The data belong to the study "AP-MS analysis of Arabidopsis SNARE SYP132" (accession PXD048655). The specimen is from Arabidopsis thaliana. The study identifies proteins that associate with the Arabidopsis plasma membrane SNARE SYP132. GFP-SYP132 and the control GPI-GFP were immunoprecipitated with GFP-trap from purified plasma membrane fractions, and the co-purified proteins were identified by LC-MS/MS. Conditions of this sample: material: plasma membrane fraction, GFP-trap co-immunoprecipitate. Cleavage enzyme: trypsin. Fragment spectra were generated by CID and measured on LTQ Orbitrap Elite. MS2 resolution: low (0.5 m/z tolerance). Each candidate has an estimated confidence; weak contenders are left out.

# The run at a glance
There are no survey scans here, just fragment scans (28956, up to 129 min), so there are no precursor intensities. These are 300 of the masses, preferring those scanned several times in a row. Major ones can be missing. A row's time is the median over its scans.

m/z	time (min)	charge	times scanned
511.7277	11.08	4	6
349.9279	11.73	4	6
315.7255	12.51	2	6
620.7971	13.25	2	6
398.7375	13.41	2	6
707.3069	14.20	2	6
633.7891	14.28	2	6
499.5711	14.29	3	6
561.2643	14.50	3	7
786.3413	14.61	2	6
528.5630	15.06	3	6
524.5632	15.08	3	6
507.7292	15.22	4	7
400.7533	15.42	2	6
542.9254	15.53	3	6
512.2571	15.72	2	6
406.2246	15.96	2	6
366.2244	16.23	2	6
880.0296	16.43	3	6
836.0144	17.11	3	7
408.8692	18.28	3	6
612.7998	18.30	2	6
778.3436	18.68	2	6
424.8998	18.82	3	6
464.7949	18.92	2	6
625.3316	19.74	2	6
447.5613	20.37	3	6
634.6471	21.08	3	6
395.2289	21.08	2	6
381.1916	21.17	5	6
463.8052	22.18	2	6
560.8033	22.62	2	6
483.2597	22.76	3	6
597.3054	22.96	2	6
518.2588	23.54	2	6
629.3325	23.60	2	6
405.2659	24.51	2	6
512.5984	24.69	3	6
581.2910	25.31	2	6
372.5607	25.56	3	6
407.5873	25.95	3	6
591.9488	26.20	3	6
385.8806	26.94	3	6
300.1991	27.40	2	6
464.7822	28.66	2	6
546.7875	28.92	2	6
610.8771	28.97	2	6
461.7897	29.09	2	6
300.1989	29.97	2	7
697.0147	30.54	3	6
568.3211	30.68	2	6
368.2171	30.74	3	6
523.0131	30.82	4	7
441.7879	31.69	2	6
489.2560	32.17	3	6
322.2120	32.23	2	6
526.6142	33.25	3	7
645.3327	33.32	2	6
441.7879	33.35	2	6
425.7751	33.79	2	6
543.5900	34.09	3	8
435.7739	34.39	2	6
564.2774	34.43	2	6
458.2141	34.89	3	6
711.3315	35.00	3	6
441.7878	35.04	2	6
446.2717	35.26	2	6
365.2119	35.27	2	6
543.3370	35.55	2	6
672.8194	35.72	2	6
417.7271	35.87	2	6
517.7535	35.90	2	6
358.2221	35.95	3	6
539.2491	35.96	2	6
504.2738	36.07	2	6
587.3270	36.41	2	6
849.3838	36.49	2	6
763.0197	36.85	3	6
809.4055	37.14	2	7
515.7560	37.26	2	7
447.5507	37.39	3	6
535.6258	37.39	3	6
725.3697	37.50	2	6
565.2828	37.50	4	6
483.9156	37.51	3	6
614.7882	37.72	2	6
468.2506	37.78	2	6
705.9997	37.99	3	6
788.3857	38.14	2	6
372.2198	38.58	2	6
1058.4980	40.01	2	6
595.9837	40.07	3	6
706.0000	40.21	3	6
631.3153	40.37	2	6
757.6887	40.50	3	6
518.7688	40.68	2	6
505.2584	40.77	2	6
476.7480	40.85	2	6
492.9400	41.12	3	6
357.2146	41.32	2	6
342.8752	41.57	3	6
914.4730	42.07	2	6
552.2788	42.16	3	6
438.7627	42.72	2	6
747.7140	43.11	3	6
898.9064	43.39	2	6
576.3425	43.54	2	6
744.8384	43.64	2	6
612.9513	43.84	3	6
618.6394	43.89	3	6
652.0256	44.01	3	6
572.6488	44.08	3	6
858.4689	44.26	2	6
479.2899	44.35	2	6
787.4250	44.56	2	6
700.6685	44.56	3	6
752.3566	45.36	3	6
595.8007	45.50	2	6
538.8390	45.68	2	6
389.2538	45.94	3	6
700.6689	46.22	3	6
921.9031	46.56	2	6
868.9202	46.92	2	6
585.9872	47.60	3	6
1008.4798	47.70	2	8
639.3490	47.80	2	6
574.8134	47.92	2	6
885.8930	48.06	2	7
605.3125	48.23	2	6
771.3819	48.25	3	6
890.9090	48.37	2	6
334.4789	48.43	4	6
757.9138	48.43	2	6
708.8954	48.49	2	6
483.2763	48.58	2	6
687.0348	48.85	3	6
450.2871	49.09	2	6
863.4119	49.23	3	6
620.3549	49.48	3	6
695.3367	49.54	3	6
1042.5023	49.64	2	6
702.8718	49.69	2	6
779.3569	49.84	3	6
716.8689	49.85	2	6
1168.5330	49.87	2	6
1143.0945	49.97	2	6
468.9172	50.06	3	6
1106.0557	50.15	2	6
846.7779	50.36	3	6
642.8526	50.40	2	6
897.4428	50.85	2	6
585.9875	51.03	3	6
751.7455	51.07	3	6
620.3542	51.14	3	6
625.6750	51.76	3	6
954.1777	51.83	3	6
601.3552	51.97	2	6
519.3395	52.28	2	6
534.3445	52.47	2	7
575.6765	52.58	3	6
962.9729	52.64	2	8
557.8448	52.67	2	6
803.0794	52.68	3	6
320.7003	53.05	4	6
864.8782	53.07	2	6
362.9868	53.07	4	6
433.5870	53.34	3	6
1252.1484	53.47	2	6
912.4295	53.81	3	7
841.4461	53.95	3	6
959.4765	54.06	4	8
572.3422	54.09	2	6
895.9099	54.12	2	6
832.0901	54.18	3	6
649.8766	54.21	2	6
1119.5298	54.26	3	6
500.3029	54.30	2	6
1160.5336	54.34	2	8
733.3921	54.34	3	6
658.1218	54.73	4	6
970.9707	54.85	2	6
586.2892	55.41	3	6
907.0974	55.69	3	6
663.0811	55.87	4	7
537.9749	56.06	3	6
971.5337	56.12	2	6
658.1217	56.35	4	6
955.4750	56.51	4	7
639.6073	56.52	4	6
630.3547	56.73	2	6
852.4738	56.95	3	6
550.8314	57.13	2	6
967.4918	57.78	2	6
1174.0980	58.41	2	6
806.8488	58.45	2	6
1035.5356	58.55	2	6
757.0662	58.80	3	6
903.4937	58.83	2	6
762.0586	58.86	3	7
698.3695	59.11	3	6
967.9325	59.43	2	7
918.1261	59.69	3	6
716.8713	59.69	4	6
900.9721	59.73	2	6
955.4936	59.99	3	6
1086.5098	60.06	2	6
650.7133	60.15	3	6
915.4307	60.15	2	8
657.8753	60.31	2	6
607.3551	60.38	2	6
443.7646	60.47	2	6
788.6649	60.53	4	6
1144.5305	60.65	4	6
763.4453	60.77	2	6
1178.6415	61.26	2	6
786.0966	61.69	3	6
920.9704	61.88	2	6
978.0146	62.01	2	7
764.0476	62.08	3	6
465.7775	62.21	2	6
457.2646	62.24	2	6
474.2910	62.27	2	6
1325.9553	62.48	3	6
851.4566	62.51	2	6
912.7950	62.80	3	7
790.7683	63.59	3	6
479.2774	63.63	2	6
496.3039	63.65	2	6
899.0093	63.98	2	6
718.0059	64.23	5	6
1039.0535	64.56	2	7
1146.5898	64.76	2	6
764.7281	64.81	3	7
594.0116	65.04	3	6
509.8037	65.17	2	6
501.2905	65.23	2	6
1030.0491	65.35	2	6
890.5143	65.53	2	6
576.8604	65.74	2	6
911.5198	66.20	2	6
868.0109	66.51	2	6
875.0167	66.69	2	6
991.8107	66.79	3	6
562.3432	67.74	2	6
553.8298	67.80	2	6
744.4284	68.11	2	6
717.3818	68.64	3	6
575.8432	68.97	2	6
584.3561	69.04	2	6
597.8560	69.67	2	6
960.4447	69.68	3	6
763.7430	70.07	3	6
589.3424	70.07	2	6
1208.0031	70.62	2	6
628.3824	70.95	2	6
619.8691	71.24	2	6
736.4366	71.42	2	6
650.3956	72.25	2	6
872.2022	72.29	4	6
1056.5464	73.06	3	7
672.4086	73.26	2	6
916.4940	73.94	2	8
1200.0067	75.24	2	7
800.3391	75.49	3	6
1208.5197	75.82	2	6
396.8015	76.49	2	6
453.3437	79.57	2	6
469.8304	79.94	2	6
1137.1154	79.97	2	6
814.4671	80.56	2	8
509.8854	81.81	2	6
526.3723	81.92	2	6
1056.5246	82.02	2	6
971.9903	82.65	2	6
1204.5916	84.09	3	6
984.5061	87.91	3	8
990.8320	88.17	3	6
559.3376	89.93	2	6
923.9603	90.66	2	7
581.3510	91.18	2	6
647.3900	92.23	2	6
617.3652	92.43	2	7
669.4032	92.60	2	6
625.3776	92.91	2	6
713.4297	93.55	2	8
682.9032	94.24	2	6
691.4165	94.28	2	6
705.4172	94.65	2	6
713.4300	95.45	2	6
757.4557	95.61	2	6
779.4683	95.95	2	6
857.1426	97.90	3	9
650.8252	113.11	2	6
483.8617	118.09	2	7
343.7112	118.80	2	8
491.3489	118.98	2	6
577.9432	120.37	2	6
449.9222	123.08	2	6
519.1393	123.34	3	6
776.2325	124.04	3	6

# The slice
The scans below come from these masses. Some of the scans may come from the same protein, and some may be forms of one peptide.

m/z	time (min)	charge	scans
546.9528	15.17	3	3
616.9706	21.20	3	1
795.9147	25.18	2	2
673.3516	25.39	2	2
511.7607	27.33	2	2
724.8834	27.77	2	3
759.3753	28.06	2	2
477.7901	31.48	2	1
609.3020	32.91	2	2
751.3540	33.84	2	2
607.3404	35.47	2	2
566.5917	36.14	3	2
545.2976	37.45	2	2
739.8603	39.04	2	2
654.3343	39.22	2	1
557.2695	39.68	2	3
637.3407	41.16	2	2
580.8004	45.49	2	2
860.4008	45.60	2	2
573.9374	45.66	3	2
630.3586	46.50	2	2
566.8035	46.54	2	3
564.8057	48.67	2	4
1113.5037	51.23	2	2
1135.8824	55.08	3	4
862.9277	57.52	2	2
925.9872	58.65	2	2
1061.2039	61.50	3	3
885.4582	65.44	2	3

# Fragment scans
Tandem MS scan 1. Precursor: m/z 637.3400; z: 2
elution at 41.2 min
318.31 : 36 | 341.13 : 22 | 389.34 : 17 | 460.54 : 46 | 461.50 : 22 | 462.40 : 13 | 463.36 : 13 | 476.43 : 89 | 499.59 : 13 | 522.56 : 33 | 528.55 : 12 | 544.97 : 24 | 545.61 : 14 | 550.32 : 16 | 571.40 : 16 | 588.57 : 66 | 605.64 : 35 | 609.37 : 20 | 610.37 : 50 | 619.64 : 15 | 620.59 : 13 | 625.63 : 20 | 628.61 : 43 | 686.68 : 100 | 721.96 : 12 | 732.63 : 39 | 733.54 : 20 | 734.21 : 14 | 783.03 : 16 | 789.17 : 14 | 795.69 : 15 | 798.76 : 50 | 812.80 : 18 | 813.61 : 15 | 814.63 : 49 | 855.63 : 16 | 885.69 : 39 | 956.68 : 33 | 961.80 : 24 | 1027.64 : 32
Plausible peptides:
- M[Oxidation]VAAAQPIPGFR: 0.99
From: peptidylprolyl isomerase (AN1_LOCUS9475, A0A654EXL8)
Explained peaks: y4 = 476.43, y6 = 686.68, y7 = 814.63, y8 = 885.69, y9 = 956.68, y10 = 1027.64, b3 = 318.31, b4 = 389.34, b5 = 460.54, b6 = 588.57, b6-NH3 or y5-H2O = 571.40, prec-H2O++ = 628.61

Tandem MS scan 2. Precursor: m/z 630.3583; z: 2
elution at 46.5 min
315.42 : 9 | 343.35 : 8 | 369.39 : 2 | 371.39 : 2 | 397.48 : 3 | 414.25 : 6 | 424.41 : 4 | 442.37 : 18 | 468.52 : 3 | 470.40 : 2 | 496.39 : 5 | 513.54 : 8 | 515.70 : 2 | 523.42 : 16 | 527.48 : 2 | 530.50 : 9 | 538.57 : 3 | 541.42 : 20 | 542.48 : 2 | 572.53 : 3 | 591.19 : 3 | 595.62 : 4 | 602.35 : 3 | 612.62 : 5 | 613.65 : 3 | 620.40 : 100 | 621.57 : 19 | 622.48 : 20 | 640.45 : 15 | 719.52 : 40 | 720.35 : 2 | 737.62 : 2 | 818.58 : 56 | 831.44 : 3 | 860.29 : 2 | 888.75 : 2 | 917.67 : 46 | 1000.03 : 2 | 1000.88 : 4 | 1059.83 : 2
Plausible peptides:
- ATGIVVVPGSGFR: 0.99
From: Alanine aminotransferase 1, mitochondrial (ALAAT1, F4I7I0)
Explained peaks: y5 = 523.42, y6 = 620.40, y7 = 719.52, y8 = 818.58, y9 = 917.67, b4 = 343.35, b5 = 442.37, b6 = 541.42, b7 = 640.45, b8 = 737.62, y6-H2O = 602.35, b5-H2O = 424.41, b7-H2O = 622.48, a4 = 315.42, a6 = 513.54, a7 = 612.62, b6 13C = 542.48, y7 13C = 720.35

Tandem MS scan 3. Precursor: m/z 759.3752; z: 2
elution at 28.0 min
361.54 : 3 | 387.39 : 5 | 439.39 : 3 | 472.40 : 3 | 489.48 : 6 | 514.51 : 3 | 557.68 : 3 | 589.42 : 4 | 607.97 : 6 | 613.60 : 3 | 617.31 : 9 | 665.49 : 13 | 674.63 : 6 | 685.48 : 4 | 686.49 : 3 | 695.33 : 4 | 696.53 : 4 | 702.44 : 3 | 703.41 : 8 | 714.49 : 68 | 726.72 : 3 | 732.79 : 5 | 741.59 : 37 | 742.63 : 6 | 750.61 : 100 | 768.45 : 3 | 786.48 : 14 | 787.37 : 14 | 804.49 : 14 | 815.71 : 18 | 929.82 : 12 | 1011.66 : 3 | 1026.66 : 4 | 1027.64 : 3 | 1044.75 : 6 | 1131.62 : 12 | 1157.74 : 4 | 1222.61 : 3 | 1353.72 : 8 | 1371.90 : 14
Plausible peptides:
- GIDTSDNTPQQTIK: 0.99
From: Small ribosomal subunit protein cS23z (At1g68590, Q9SX22)
Explained peaks: y3 = 361.54, y4 = 489.48, y6 = 714.49, y7 = 815.71, y8 = 929.82, y9 = 1044.75, y10 = 1131.62, y12++ = 674.63, b4 = 387.39, b6 = 589.42, b7 = 703.41, b8 = 804.49, b11 = 1157.74, b13 = 1371.90, y4-NH3 = 472.40, y9-H2O = 1026.66, y12-H2O++ = 665.49, b7-H2O = 685.48, b8-H2O = 786.48, b10-H2O = 1011.66, b13-H2O = 1353.72, prec-H2O++ = 750.61

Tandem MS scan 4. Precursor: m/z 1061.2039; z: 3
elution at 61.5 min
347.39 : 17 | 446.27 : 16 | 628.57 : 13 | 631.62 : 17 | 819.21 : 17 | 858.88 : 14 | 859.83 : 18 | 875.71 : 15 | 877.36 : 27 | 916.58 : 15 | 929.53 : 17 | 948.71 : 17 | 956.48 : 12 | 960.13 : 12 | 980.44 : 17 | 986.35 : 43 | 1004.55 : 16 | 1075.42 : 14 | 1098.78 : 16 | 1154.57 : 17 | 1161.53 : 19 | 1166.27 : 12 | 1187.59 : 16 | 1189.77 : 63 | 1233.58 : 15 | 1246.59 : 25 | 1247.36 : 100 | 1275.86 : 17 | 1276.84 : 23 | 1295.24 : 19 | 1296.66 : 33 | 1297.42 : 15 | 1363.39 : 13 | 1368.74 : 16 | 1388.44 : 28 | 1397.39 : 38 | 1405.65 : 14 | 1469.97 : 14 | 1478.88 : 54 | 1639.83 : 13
Plausible peptides:
- IIYGGSVNGGN[Deamidated]SAELAKEEDIDGFLVGGASLK: 0.45
- IIYGGSVN[Deamidated]GGNSAELAKEEDIDGFLVGGASLK: 0.10
From: Triosephosphate isomerase, chloroplastic (TIM, Q9SKP6), if the peptide is right
Explained peaks (first sequence): y3 = 347.39, y7 = 631.62, y10 = 948.71, y21++ = 1075.42, y23++ = 1161.53, y24++ = 1189.77, y25++ = 1246.59

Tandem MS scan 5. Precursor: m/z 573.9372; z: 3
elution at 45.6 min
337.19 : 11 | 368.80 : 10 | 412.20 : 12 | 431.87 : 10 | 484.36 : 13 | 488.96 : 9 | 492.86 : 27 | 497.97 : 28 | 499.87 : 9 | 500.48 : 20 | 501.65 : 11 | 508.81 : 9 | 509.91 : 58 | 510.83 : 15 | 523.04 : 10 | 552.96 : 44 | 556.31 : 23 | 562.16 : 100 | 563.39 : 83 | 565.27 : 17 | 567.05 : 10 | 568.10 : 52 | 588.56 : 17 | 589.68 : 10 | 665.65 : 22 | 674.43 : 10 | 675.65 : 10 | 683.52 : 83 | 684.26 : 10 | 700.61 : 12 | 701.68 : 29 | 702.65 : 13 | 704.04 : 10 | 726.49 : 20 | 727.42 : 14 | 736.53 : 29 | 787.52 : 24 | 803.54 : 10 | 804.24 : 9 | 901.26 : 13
Plausible peptides:
- DLHDAIASGNYPEW[Trp->Kynurenin]K: 0.90
From: Catalase-3 (CAT3, Q42547)
Explained peaks: y2 = 337.19, y4 = 563.39, y5 = 726.49, y8++ = 492.86, b7 = 736.53, b7++ = 368.80, b10++ = 497.97, b14++ = 787.52, b9-H2O++ = 431.87, b10-H2O++ = 488.96, b13-H2O++ = 683.52, prec-H2O+++ = 568.10

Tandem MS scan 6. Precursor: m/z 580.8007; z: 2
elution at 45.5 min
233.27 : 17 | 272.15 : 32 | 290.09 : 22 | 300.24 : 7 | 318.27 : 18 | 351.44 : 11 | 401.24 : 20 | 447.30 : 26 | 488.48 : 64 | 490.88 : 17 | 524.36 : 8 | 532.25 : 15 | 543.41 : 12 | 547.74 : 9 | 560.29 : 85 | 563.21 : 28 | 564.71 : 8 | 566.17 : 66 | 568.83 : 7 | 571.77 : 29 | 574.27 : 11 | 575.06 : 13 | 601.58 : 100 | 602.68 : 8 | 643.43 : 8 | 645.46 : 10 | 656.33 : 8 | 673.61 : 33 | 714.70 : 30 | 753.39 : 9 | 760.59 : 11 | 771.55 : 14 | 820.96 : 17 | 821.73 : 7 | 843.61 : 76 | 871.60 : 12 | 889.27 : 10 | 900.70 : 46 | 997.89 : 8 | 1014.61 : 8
Plausible peptides:
- W[Dioxidation]VEILSEPR: 0.90
From: Catalase-3 (CAT3, Q42547)
Explained peaks: y2 = 272.15, y3 = 401.24, y4 = 488.48, y5 = 601.58, y6 = 714.70, y7 = 843.61, b2 = 318.27, b3 = 447.30, b4 = 560.29, b5 = 673.61, b6 = 760.59, b2-H2O = 300.24, b7-H2O = 871.60, a5 = 645.46, prec-H2O++ = 571.77, y5 13C = 602.68

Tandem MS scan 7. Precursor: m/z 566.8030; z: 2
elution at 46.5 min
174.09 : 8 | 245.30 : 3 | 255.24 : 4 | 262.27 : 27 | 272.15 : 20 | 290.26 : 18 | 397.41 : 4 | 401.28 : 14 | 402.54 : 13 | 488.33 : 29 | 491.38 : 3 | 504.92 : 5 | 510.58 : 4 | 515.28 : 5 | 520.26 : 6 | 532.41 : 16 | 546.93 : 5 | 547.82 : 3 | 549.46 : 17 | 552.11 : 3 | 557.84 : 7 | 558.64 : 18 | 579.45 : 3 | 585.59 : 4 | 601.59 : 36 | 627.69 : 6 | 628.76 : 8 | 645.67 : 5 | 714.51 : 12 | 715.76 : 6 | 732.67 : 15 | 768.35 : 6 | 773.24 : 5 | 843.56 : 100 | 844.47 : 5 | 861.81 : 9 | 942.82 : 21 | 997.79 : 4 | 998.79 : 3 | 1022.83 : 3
Against scan 6, the neutral mass is about 28.00 Da lighter. The peaks in common include that scan's y4, y5, y6 and y7. Moved by the same mass: that scan's b2 to 290.26, b4 to 532.41, b5 to 645.67, b6 to 732.67.
Plausible peptides:
- W[Trp->Kynurenin]VEILSEPR: 0.90
From: Catalase-3 (CAT3, Q42547)
Explained peaks: y4 = 488.33, y5 = 601.59, y6 = 714.51, y7 = 843.56, y8 = 942.82, b2 = 290.26, b4 = 532.41, b5 = 645.67, b6 = 732.67, y2-NH3 = 255.24, a2 = 262.27, y2 or b2-H2O = 272.15, y3 or b3-H2O = 401.28, prec-H2O++ = 557.84, y7 13C = 844.47

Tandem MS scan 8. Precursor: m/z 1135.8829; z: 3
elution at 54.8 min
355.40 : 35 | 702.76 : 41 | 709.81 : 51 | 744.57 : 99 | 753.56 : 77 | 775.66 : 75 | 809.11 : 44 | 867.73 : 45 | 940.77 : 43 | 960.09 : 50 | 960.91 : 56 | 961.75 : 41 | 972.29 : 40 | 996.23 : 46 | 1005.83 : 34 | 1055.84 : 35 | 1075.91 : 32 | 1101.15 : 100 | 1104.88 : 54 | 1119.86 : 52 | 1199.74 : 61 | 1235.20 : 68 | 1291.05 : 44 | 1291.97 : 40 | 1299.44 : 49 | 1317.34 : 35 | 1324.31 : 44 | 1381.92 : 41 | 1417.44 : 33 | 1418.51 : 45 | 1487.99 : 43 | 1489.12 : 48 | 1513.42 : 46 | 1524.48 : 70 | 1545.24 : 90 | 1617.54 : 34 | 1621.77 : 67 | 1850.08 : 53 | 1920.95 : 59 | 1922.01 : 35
Plausible peptides:
- YRPSSAYNAPFYTTNGGAPVSNN[Deamidated]ISSLTIGER: 0.30
- YRPSSAYNAPFYTTNGGAPVSN[Deamidated]NISSLTIGER: 0.25
- YRPSSAYN[Deamidated]APFYTTNGGAPVSNNISSLTIGER: 0.05
From: Catalase-3 (CAT3, Q42547), if the peptide is right
Explained peaks (first sequence): y7 = 775.66, y14 = 1487.99, y14++ = 744.57, y25++ = 1291.05, y31++ = 1621.77, b15++ = 867.73, b18++ = 960.09, y14 13C = 1489.12

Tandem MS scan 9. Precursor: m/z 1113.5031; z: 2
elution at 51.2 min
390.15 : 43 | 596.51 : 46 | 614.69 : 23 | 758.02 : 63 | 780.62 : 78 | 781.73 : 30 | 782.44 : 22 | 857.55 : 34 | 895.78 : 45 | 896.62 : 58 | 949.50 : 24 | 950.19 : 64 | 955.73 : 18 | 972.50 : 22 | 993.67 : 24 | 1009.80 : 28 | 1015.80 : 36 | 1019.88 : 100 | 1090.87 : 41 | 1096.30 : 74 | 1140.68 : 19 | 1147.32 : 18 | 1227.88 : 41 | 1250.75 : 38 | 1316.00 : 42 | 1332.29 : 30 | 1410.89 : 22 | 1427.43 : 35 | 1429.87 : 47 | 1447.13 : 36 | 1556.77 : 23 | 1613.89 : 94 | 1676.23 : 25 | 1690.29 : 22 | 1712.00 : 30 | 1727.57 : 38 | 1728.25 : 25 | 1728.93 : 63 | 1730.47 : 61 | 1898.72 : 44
Plausible peptides:
- GLASGLNGQ[Deamidated]NSSMIDGGEFDGAK: 0.45
- GLASGLN[Deamidated]GQNSSMIDGGEFDGAK: 0.30
From: Protochlorophyllide reductase C, chloroplastic (PORC, O48741), if the peptide is right
Explained peaks (first sequence): y4 = 390.15, y8 = 780.62, y15 = 1556.77, y16 = 1613.89, y17 = 1727.57, y19++ = 949.50, y14-NH3 = 1410.89, b7-NH3 = 596.51, b9-NH3 = 782.44, b10-NH3 = 896.62, y9 or b10-H2O = 895.78, y8 13C = 781.73

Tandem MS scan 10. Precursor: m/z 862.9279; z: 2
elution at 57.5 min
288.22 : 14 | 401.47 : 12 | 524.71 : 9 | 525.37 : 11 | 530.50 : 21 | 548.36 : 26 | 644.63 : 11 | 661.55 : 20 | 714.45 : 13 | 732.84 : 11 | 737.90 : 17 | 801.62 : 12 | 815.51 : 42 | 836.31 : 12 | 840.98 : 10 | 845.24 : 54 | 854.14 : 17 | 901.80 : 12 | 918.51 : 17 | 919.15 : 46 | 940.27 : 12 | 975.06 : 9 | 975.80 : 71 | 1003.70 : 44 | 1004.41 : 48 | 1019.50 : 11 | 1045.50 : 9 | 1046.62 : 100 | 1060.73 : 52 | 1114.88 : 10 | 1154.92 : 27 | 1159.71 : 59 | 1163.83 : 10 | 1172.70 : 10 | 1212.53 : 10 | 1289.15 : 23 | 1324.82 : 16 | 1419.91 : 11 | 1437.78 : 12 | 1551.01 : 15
Plausible peptides:
- SYSVELAC[Carbamidomethyl]GDLEIIR: 0.95
- SYSVELAC[Carbamidomethyl]GDLEILR: 0.05
From: Protein EARLY-RESPONSIVE TO DEHYDRATION 7, chloroplastic (ERD7, O48832) (or a close relative)
Explained peaks (first sequence): y2 = 288.22, y3 = 401.47, y4 = 530.50, y7 = 815.51, y8 = 975.80, y9 = 1046.62, y10 = 1159.71, y13++ = 737.90, b12 = 1324.82, b13 = 1437.78, b14 = 1551.01, b5-H2O = 548.36, b6-H2O = 661.55, b13-H2O = 1419.91, prec-H2O++ = 854.14

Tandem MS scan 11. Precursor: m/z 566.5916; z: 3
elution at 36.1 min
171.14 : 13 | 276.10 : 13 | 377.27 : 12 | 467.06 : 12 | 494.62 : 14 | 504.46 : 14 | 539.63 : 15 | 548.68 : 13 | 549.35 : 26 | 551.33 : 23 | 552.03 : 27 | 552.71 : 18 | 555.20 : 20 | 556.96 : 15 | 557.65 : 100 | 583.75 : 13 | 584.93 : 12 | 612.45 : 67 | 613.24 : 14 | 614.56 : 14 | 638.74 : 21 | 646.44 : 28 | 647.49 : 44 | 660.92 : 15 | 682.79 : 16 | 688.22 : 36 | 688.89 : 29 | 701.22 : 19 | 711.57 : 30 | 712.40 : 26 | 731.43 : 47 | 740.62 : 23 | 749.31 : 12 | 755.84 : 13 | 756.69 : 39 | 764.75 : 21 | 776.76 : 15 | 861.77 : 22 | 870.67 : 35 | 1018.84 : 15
Plausible peptides: no confident match

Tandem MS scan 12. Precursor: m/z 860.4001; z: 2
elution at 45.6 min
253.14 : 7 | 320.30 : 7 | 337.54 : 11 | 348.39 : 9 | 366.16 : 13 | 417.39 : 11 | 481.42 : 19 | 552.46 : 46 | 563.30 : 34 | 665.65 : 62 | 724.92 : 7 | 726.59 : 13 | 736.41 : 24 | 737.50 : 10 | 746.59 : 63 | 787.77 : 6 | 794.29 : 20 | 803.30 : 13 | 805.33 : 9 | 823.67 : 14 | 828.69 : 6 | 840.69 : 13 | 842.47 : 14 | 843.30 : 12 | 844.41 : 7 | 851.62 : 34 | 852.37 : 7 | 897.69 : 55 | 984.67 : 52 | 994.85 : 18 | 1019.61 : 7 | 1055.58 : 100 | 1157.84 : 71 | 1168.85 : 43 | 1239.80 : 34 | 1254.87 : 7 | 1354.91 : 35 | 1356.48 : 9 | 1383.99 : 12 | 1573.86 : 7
Same neutral mass as scan 5, at another charge and at about the same time. Shared peaks include that scan's b7, b14++, y2, y4 and y5.
Plausible peptides:
- DLHDAIASGNYPEW[Trp->Kynurenin]K: 0.90
From: Catalase-3 (CAT3, Q42547)
Explained peaks: y2 = 337.54, y4 = 563.30, y5 = 726.59, y6 = 840.69, y7 = 897.69, y8 = 984.67, y9 = 1055.58, y10 = 1168.85, y11 = 1239.80, y12 = 1354.91, y13++ = 746.59, y14++ = 803.30, b3 = 366.16, b4 = 481.42, b5 = 552.46, b6 = 665.65, b7 = 736.41, b8 = 823.67, b10 = 994.85, b11 = 1157.84, b12 = 1254.87, b13 = 1383.99, b14 = 1573.86, b14++ = 787.77, y2-NH3 = 320.30, y14-H2O++ = 794.29, b3-H2O = 348.39, prec-H2O++ = 851.62, b7 13C = 737.50

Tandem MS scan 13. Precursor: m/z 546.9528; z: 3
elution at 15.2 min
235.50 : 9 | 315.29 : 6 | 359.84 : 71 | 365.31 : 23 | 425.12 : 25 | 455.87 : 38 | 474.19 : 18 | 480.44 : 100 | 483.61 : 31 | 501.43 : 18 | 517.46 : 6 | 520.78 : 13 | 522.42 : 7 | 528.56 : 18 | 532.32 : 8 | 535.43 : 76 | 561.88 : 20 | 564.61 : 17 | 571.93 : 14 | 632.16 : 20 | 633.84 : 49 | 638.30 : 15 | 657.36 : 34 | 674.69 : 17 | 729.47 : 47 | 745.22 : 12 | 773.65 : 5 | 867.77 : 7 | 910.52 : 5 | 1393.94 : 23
Plausible peptides:
- AEKESEVHPDTLKR: 0.90
From: Protein EARLY-RESPONSIVE TO DEHYDRATION 7, chloroplastic (ERD7, O48832)
Explained peaks: y4 = 517.46, y5 = 632.16, y6 = 729.47, y6++ = 365.31, y8++ = 483.61, y12+++ = 480.44, b7 = 773.65, b8 = 910.52, b8++ = 455.87, b10++ = 561.88, b6-NH3 = 657.36, y7-H2O++ or y7-NH3++ = 425.12

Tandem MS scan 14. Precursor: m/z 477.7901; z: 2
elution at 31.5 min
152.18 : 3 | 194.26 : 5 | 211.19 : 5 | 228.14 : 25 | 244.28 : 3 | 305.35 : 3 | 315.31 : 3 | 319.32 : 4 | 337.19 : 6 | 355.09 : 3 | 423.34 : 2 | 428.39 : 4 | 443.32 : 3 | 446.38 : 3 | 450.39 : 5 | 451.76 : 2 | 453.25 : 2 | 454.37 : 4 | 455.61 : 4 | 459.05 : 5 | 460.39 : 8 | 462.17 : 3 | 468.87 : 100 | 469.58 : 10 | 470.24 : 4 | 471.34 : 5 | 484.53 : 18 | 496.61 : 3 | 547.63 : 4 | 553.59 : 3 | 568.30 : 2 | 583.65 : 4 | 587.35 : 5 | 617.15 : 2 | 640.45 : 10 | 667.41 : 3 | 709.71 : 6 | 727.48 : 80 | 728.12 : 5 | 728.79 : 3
Plausible peptides:
- VQSGVPVIR: 0.99
From: Bifunctional aspartate aminotransferase and glutamate/aspartate-prephenate aminotransferase (PAT, Q9SIE1)
Explained peaks: y4 = 484.53, y6 = 640.45, y7 = 727.48, b2 = 228.14, b3 = 315.31, b5 = 471.34, b6 = 568.30, b7 = 667.41, b2-NH3 = 211.19, b5-H2O = 453.25, b5-NH3 = 454.37, a5 = 443.32, prec-H2O++ = 468.87

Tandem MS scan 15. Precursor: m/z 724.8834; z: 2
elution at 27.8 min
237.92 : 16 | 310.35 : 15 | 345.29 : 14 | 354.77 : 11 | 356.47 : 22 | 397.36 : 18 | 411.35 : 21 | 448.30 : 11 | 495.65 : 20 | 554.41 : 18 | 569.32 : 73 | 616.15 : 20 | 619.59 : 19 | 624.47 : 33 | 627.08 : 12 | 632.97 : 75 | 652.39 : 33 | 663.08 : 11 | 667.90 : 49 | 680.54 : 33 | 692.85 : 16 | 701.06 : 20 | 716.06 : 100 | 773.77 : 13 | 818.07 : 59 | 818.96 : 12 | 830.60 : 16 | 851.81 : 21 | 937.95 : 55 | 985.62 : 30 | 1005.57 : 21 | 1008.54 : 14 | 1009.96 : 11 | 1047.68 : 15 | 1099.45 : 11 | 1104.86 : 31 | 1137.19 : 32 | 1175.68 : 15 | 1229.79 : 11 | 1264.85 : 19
Plausible peptides:
- SPQQAQEVHVAVR: 0.99
From: Triosephosphate isomerase, chloroplastic (TIM, Q9SKP6)
Explained peaks: y3 = 345.29, y6 = 680.54, y11 = 1264.85, y11++ = 632.97, b9 = 1005.57, b10 = 1104.86, b11 = 1175.68, prec-H2O++ = 716.06

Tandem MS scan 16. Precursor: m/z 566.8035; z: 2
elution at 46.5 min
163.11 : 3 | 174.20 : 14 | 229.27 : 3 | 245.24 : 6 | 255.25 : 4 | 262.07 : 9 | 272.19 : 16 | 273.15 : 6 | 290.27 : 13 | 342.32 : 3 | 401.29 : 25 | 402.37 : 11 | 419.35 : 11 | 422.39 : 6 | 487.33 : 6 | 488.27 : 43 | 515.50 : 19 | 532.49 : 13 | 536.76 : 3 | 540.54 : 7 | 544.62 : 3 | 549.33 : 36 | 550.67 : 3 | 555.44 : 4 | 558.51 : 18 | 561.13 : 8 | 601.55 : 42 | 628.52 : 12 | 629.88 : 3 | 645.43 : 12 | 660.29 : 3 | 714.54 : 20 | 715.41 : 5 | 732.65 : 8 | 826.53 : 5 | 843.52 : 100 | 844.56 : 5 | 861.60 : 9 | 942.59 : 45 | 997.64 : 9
The same precursor as scan 7 and at about the same time. Recurring here: that scan's b2, b4, b5, y4, y5, y6, y7 and y8.
Plausible peptides:
- W[Trp->Kynurenin]VEILSEPR: 0.90
From: Catalase-3 (CAT3, Q42547)
Explained peaks: y4 = 488.27, y5 = 601.55, y6 = 714.54, y7 = 843.52, y7++ = 422.39, y8 = 942.59, b2 = 290.27, b3 = 419.35, b4 = 532.49, b5 = 645.43, b7 = 861.60, y2-NH3 = 255.25, y7-NH3 = 826.53, a1 = 163.11, y2 or b2-H2O = 272.19, y3 or b3-H2O = 401.29, y6 13C = 715.41

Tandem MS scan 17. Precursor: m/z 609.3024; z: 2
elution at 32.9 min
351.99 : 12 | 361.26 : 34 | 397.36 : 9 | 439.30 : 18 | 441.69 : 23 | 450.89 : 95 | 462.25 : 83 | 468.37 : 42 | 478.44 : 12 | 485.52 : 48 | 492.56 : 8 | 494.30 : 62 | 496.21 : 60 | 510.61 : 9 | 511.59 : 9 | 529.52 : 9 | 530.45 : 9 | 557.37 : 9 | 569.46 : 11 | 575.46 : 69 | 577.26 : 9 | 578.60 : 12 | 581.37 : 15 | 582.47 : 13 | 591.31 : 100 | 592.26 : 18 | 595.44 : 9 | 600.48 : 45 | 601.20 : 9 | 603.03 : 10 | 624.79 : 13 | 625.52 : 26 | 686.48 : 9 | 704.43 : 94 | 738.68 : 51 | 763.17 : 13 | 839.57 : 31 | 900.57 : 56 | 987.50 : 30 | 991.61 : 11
Plausible peptides:
- ETSPVELTGER: 0.99
From: Protein EARLY-RESPONSIVE TO DEHYDRATION 7, chloroplastic (ERD7, O48832)
Explained peaks: y3 = 361.26, y4 = 462.25, y5 = 575.46, y6 = 704.43, y8 = 900.57, y8++ = 450.89, y9 = 987.50, y9++ = 494.30, y5-H2O = 557.37, b4-H2O = 397.36, prec-H2O++ = 600.48

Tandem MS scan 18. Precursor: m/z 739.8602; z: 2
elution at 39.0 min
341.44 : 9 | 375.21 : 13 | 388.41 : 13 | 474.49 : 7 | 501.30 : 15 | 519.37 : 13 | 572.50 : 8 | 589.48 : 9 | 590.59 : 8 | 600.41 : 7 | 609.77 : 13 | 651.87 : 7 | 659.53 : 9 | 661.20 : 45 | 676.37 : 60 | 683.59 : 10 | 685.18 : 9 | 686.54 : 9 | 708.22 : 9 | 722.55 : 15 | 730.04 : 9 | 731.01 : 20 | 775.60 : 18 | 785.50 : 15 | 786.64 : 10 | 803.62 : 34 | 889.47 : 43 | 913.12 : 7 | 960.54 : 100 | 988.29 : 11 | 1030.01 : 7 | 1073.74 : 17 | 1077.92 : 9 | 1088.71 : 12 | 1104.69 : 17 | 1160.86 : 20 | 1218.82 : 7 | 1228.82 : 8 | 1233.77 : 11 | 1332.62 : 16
Plausible peptides:
- SAC[Carbamidomethyl]SLANVSDVEVK: 0.99
From: FGGY carbohydrate kinase domain-containing protein (C24_LOCUS19723, A0A5S9XZF4)
Explained peaks: y3 = 375.21, y4 = 474.49, y5 = 589.48, y6 = 676.37, y7 = 775.60, y8 = 889.47, y9 = 960.54, y10 = 1073.74, y11 = 1160.86, y12++ = 661.20, b5 = 519.37, b8 = 803.62, b11 = 1104.69, b12 = 1233.77, b13 = 1332.62, y6-NH3 = 659.53, y12-H2O++ = 651.87, b5-H2O = 501.30, b7-H2O = 686.54, b8-H2O = 785.50, b4-H2O or y7++ = 388.41, prec-H2O++ = 731.01, b8-H2O 13C = 786.64

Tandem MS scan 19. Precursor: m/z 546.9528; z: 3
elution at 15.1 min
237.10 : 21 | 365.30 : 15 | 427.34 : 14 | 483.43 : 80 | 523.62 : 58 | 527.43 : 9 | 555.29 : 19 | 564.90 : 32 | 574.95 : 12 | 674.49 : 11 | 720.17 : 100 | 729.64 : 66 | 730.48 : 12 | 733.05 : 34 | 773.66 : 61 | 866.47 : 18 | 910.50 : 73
Same precursor as scan 13 and at about the same time. Shared peaks include that scan's b7, b8, y6, y6++ and y8++.
Plausible peptides:
- AEKESEVHPDTLKR: 0.90
From: Protein EARLY-RESPONSIVE TO DEHYDRATION 7, chloroplastic (ERD7, O48832)
Explained peaks: y6 = 729.64, y6++ = 365.30, y7 = 866.47, y8++ = 483.43, y12++ = 720.17, y13+++ = 523.62, b6 = 674.49, b7 = 773.66, b8 = 910.50, b13++ = 733.05, b5-H2O = 527.43, y6 13C = 730.48

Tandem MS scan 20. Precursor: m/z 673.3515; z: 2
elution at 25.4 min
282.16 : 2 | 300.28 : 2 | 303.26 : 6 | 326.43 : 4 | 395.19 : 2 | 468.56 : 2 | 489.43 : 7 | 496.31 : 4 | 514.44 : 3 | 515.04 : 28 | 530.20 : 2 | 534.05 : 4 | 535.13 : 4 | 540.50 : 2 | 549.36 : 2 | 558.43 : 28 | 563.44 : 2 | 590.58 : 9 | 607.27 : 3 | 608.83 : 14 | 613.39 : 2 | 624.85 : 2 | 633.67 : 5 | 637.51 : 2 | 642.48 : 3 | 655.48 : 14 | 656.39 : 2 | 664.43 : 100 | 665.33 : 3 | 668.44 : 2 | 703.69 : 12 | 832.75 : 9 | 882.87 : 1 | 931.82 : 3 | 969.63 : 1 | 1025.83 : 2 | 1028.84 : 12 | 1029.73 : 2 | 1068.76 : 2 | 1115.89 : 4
Against scan 17, the neutral mass is about 128.10 Da heavier. Shifted by that mass: scan 17's y3 to 489.43 (y4 here), y4 to 590.58 (y5 here), y5 to 703.69 (y6 here), y6 to 832.75 (y7 here), y8 to 1028.84 (y9 here).
Plausible peptides:
- ETSPVELTGERK: 0.99
From: Protein EARLY-RESPONSIVE TO DEHYDRATION 7, chloroplastic (ERD7, O48832)
Explained peaks: y2 = 303.26, y4 = 489.43, y5 = 590.58, y6 = 703.69, y7 = 832.75, y8 = 931.82, y9 = 1028.84, y9++ = 515.04, y10 = 1115.89, y10++ = 558.43, y11++ = 608.83, b5 = 514.44, b3-H2O = 300.28, b5-H2O = 496.31, prec-H2O++ = 664.43, y9 13C = 1029.73

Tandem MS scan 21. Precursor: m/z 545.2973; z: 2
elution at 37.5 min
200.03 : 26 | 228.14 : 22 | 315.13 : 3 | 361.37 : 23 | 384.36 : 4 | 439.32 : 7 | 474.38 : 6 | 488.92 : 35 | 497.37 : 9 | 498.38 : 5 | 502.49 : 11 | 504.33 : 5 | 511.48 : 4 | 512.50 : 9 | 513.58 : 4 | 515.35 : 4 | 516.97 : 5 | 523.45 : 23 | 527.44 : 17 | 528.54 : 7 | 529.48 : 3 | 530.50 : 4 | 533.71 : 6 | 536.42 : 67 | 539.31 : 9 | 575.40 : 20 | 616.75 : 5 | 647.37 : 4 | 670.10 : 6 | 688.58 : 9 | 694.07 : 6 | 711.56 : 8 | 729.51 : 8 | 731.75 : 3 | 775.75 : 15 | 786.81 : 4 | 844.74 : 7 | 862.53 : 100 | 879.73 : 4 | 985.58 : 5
Plausible peptides:
- NISSLTIGER: 0.99
From: Catalase-3 (CAT3, Q42547)
Explained peaks: y3 = 361.37, y4 = 474.38, y5 = 575.40, y6 = 688.58, y7 = 775.75, y8 = 862.53, b2 = 228.14, b3 = 315.13, b5 = 515.35, b7 = 729.51, b4-H2O = 384.36, b5-H2O = 497.37, b7-H2O = 711.56, a2 = 200.03, prec-H2O++ = 536.42

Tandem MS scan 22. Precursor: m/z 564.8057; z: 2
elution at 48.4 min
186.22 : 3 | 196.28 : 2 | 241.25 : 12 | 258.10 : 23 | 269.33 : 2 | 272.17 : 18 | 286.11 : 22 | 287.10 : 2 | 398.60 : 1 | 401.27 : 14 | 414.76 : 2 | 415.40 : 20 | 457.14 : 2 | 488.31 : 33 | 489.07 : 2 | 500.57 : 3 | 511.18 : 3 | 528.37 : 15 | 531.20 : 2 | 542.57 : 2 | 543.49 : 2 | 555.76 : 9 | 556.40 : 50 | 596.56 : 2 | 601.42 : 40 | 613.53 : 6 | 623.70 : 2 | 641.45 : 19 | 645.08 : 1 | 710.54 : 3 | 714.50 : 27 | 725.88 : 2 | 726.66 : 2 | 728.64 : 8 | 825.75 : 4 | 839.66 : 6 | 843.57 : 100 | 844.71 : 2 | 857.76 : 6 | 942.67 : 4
Against scan 7, this peptide measures about 3.99 Da lighter. The peaks in common include scan 7's y4, y5, y6, y7 and y8. Shifted by that mass: that scan's b2 to 286.11, b4 to 528.37, b5 to 641.45, b6 to 728.64.
Plausible peptides:
- WVEILSEPR: 0.99
From: Catalase-3 (CAT3, Q42547)
Explained peaks: y2 = 272.17, y3 = 401.27, y4 = 488.31, y5 = 601.42, y6 = 714.50, y7 = 843.57, y8 = 942.67, b2 = 286.11, b3 = 415.40, b4 = 528.37, b5 = 641.45, b6 = 728.64, b6-H2O = 710.54, a2 = 258.10, a5 = 613.53, prec-H2O++ = 555.76, y7 13C = 844.71

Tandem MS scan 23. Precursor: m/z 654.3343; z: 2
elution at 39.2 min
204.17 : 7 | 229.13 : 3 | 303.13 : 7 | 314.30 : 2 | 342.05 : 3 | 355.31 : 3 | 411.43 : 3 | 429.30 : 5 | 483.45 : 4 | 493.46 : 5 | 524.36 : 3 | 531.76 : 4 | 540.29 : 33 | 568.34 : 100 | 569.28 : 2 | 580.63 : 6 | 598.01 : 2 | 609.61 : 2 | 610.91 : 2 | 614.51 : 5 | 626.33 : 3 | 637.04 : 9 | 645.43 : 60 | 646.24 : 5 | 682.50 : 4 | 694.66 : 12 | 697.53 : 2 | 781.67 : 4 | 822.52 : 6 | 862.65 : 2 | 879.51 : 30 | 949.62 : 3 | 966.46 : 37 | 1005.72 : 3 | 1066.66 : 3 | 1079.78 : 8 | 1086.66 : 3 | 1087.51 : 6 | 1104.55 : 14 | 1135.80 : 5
Plausible peptides:
- IDISGQNSW[Trp->Kynurenin]VGK: 0.90
From: Triosephosphate isomerase, chloroplastic (TIM, Q9SKP6)
Explained peaks: y2 = 204.17, y3 = 303.13, y4 = 493.46, y5 = 580.63, y6 = 694.66, y7 = 822.52, y8 = 879.51, y9 = 966.46, y10 = 1079.78, y10++ = 540.29, y11++ = 598.01, b2 = 229.13, b4 = 429.30, b6 = 614.51, b9 = 1005.72, b10 = 1104.55, y9-NH3 = 949.62, b4-H2O = 411.43, b10-H2O = 1086.66, b10-NH3 = 1087.51, a3 = 314.30, prec-H2O++ = 645.43

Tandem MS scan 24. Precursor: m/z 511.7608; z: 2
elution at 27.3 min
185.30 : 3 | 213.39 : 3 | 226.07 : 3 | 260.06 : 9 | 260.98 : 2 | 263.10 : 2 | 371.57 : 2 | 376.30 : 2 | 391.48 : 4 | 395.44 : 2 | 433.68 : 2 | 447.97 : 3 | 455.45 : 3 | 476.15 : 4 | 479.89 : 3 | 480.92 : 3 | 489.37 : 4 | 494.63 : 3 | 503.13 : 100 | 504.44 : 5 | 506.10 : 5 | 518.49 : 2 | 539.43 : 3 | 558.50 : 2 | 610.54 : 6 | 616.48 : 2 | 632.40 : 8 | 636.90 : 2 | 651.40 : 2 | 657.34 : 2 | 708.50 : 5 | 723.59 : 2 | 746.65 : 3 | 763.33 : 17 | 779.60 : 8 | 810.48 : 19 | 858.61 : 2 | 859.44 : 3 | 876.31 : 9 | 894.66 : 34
Plausible peptides:
- KDAW[Trp->Kynurenin]EELK: 0.90
From: Small ribosomal subunit protein cS23z (At1g68590, Q9SX22) (or a close relative)
Explained peaks: y5 = 708.50, y6 = 779.60, y7 = 894.66, y7++ = 447.97, b6 = 763.33, b7 = 876.31, b2-H2O = 226.07, b7-H2O = 858.61, b7-NH3 = 859.44, y2 or y4++ = 260.06, prec-H2O++ = 503.13

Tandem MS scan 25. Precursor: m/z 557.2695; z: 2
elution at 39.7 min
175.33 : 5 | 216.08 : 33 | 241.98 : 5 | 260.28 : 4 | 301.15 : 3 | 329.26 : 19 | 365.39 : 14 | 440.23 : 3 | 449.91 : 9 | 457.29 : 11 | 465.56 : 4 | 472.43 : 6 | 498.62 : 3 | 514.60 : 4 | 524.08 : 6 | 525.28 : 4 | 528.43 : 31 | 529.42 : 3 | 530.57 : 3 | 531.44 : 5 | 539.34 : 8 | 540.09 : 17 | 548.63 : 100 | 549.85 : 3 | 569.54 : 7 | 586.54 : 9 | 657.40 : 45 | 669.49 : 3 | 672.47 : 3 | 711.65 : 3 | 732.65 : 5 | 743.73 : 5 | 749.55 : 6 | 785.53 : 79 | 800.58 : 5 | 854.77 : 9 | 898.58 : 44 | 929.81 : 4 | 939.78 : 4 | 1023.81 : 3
Plausible peptides:
- TNIQEYW[Trp->Kynurenin]R: 0.90
From: Catalase-3 (CAT3, Q42547)
Explained peaks: y1 = 175.33, y2 = 365.39, y3 = 528.43, y4 = 657.40, y5 = 785.53, y6 = 898.58, y6++ = 449.91, b2 = 216.08, b3 = 329.26, b4 = 457.29, b5 = 586.54, b6 = 749.55, b7 = 939.78, b4-NH3 = 440.23, b5-NH3 = 569.54, b6-NH3 = 732.65, prec-H2O++ = 548.63, y3 13C = 529.42

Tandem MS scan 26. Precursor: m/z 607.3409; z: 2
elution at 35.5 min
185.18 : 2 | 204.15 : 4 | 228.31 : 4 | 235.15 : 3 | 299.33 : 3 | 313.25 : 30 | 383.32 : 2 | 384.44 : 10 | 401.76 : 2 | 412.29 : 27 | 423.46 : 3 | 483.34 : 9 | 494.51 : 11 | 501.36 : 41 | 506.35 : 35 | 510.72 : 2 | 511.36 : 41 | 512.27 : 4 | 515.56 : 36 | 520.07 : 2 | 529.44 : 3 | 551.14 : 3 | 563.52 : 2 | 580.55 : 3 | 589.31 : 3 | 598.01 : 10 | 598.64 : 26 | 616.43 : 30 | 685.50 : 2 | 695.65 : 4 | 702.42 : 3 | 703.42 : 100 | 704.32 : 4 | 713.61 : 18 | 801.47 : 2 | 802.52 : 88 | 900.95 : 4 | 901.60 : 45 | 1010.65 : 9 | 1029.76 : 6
Plausible peptides:
- LAQVVSDPSLGK: 0.99
From: Protochlorophyllide reductase C, chloroplastic (PORC, O48741)
Explained peaks: y2 = 204.15, y5 = 501.36, y6 = 616.43, y7 = 703.42, y8 = 802.52, y8++ = 401.76, y9 = 901.60, y10 = 1029.76, y10++ = 515.56, b2 = 185.18, b3 = 313.25, b4 = 412.29, b5 = 511.36, b7 = 713.61, b10 = 1010.65, y3-H2O = 299.33, b5-NH3 = 494.51, b6-H2O = 580.55, a4 = 384.44, y5-H2O or a5 = 483.34, prec-H2O++ = 598.64, b5 13C = 512.27, y7 13C = 704.32

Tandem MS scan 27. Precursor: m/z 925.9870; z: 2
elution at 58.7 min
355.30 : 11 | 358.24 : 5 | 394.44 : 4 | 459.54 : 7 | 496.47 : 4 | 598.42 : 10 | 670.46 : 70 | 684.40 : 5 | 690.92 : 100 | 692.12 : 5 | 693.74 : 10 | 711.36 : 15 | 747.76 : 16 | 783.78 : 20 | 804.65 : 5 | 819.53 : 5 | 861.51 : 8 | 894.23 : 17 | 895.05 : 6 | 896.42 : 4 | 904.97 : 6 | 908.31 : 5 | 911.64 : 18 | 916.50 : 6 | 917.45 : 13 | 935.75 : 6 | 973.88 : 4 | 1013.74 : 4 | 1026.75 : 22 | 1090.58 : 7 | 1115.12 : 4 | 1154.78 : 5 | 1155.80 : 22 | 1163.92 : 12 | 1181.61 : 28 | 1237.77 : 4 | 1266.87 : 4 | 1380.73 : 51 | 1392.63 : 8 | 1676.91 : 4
Plausible peptides:
- C[Pyro-carbamidomethyl]TILPQEDKIPAIVDR: 0.70
From: Alanine aminotransferase 1, mitochondrial (ALAAT1, F4I7I0), if the peptide is right
Explained peaks: y6 = 670.46, y7 = 783.78, y8 = 911.64, y9 = 1026.75, y10 = 1155.80, y12 = 1380.73, y12++ = 690.92, y13++ = 747.76, b3 = 358.24, b10 = 1181.61, b15 = 1676.91, y11-NH3 = 1266.87

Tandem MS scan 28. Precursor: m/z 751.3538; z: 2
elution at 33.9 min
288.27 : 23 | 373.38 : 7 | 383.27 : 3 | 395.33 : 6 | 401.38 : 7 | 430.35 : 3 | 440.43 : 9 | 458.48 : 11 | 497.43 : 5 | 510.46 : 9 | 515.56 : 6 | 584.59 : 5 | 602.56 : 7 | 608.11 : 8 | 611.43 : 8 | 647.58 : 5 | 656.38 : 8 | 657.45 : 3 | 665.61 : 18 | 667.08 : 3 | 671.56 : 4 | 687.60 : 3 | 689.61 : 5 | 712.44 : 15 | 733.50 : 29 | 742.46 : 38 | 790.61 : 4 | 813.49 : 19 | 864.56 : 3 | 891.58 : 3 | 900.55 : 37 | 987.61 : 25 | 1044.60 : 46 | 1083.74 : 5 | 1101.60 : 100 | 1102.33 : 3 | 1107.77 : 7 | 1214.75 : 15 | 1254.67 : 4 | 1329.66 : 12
Plausible peptides:
- TADLGGSSTTTDFTK: 0.99
From: Isocitrate dehydrogenase [NAD] catalytic subunit 6, mitochondrial (IDH6, Q8LG77)
Explained peaks: y3 = 395.33, y4 = 510.46, y5 = 611.43, y6 = 712.44, y7 = 813.49, y8 = 900.55, y9 = 987.61, y10 = 1044.60, y11 = 1101.60, y12 = 1214.75, y12++ = 608.11, y13 = 1329.66, y13++ = 665.61, b3 = 288.27, b4 = 401.38, b5 = 458.48, b6 = 515.56, b7 = 602.56, b8 = 689.61, b9 = 790.61, b10 = 891.58, b12 = 1107.77, b13 = 1254.67, y11-H2O = 1083.74, b4-H2O = 383.27, b5-H2O = 440.43, b6-H2O = 497.43, b8-H2O = 671.56, a4 = 373.38, a5 = 430.35, prec-H2O++ = 742.46

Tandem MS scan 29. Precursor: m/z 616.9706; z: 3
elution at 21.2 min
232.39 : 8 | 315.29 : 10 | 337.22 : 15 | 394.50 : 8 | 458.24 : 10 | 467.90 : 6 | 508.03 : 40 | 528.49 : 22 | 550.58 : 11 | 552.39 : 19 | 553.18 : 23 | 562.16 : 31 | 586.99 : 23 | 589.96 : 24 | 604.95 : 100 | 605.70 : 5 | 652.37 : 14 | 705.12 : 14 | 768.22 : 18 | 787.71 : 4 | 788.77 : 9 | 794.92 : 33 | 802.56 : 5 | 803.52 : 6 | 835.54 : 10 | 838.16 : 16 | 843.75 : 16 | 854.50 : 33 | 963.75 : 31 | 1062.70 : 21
Plausible peptides:
- KTESSGSSAQVM[Oxidation]EPVAPK: 0.90
From: Plant UBX domain-containing protein 2 (PUX2, Q9ZU93)
Explained peaks: y3 = 315.29, y7 = 787.71, y7++ = 394.50, y9++ = 508.03, y11++ = 586.99, b9 = 835.54, b10 = 963.75, b11 = 1062.70, b12++ = 605.70, b15++ = 768.22, b16++ = 803.52

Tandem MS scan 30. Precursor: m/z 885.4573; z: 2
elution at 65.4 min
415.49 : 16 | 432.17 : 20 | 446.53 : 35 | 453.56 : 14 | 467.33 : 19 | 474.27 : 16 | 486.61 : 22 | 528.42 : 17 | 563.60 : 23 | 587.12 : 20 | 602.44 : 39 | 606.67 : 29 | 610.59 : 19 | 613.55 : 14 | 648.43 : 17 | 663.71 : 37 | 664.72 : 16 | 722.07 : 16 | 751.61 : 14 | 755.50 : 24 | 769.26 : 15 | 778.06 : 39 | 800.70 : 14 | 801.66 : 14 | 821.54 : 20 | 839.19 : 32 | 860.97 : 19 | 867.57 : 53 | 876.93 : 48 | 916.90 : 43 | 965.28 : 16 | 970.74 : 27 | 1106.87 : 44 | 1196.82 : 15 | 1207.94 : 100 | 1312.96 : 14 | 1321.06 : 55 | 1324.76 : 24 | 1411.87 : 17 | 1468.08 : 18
Plausible peptides:
- TNSFLTW[Trp->Kynurenin]DNLQSVLK: 0.90
From: Isocitrate dehydrogenase [NAD] catalytic subunit 6, mitochondrial (IDH6, Q8LG77)
Explained peaks: y4 = 446.53, y8 = 916.90, y9 = 1106.87, y10 = 1207.94, y11 = 1321.06, y12 = 1468.08, y13++ = 778.06, b5 = 563.60, b10 = 1196.82, b11 = 1324.76, b12 = 1411.87, y13-H2O++ = 769.26, prec-H2O++ = 876.93

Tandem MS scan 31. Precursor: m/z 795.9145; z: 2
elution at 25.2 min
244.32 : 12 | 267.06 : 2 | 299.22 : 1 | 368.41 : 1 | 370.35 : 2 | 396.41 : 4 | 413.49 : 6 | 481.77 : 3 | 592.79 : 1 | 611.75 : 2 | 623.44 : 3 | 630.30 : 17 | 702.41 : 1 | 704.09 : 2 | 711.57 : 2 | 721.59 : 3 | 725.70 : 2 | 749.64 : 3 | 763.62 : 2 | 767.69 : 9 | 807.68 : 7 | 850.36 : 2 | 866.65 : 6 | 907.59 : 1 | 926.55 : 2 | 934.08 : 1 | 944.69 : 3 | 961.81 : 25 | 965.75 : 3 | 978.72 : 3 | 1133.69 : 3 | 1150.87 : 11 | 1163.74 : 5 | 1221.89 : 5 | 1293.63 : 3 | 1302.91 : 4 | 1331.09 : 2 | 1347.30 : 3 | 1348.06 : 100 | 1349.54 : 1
Plausible peptides:
- ALNAAGQVVHPSSDPK: 0.99
From: FGGY carbohydrate kinase domain-containing protein (C24_LOCUS19723, A0A5S9XZF4)
Explained peaks: y2 = 244.32, y6 = 630.30, y7 = 767.69, y8 = 866.65, y9 = 965.75, y11 = 1150.87, y12 = 1221.89, y12++ = 611.75, b4 = 370.35, b8 = 725.70, b10 = 961.81, b14 = 1348.06, y7-H2O = 749.64, y11-NH3 = 1133.69, b9-NH3 = 807.68, b10-NH3 = 944.69, a5 = 413.49

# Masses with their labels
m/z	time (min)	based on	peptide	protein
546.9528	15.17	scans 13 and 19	AEKESEVHPDTLKR	ERD7
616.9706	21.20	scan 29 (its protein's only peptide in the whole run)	KTESSGSSAQVM[Oxidation]EPVAPK	PUX2 (rests on one peptide)
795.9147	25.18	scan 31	ALNAAGQVVHPSSDPK	FGGY carbohydrate kinase domain-containing protein (A0A5S9XZF4)
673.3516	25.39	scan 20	ETSPVELTGERK	ERD7
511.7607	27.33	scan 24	KDAW[Trp->Kynurenin]EELK	At1g68590 (or a close relative)
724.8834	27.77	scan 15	SPQQAQEVHVAVR	TIM
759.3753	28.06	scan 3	GIDTSDNTPQQTIK	At1g68590
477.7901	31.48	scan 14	VQSGVPVIR	PAT
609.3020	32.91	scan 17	ETSPVELTGER	ERD7
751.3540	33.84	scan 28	TADLGGSSTTTDFTK	IDH6
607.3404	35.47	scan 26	LAQVVSDPSLGK	PORC
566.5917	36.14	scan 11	unlabelled	-
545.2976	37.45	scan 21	NISSLTIGER	CAT3
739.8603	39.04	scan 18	SAC[Carbamidomethyl]SLANVSDVEVK	FGGY carbohydrate kinase domain-containing protein (A0A5S9XZF4)
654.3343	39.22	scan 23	IDISGQNSW[Trp->Kynurenin]VGK	TIM
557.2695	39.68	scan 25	TNIQEYW[Trp->Kynurenin]R	CAT3
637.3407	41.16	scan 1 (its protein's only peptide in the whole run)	M[Oxidation]VAAAQPIPGFR	peptidylprolyl isomerase (A0A654EXL8) (rests on one peptide)
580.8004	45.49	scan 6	W[Dioxidation]VEILSEPR	CAT3
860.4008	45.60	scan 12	DLHDAIASGNYPEW[Trp->Kynurenin]K	CAT3
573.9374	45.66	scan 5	DLHDAIASGNYPEW[Trp->Kynurenin]K	CAT3
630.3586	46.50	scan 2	ATGIVVVPGSGFR	ALAAT1
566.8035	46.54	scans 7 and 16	W[Trp->Kynurenin]VEILSEPR	CAT3
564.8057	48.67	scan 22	WVEILSEPR	CAT3
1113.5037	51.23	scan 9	GLASGLNGQ[Deamidated]NSSMIDGGEFDGAK (only a guess)	PORC, if the peptide is right
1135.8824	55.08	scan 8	YRPSSAYNAPFYTTNGGAPVSNN[Deamidated]ISSLTIGER (only a guess)	CAT3, if the peptide is right
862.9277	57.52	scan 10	SYSVELAC[Carbamidomethyl]GDLEIIR	ERD7 (or a close relative)
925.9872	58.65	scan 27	C[Pyro-carbamidomethyl]TILPQEDKIPAIVDR (uncertain)	ALAAT1, if the peptide is right
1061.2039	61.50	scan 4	IIYGGSVNGGN[Deamidated]SAELAKEEDIDGFLVGGASLK (only a guess)	TIM, if the peptide is right
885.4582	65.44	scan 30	TNSFLTW[Trp->Kynurenin]DNLQSVLK	IDH6

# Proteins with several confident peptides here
- Scans 3 and 24: 2 peptides of Small ribosomal subunit protein cS23z (At1g68590, Q9SX22). These scans cover residues 62-75 and 121-128 of its 166 residues. 1 of the peptides could also come from a close relative.
- Scans 5, 6, 7, 12, 16, 21, 22 and 25: 4 peptides of Catalase-3 (CAT3, Q42547). These scans cover residues 28-37, 164-171, 254-268 and 450-458 of its 492 residues. Scan 8 may belong here too.
- Scans 10, 13, 17, 19 and 20: 4 peptides of Protein EARLY-RESPONSIVE TO DEHYDRATION 7, chloroplastic (ERD7, O48832). These scans cover residues 86-100, 218-229 and 294-307 of its 452 residues. 1 of the peptides could also come from a close relative.
- Scans 15 and 23: 2 peptides of Triosephosphate isomerase, chloroplastic (TIM, Q9SKP6). These scans cover residues 119-130 and 237-249 of its 315 residues. Scan 4 may belong here too.
- Scans 18 and 31: 2 peptides of FGGY carbohydrate kinase domain-containing protein (C24_LOCUS19723, A0A5S9XZF4). These scans cover residues 70-83 and 533-548 of its 579 residues.
- Scans 28 and 30: 2 peptides of Isocitrate dehydrogenase [NAD] catalytic subunit 6, mitochondrial (IDH6, Q8LG77). These scans cover residues 88-102 and 354-368 of its 374 residues.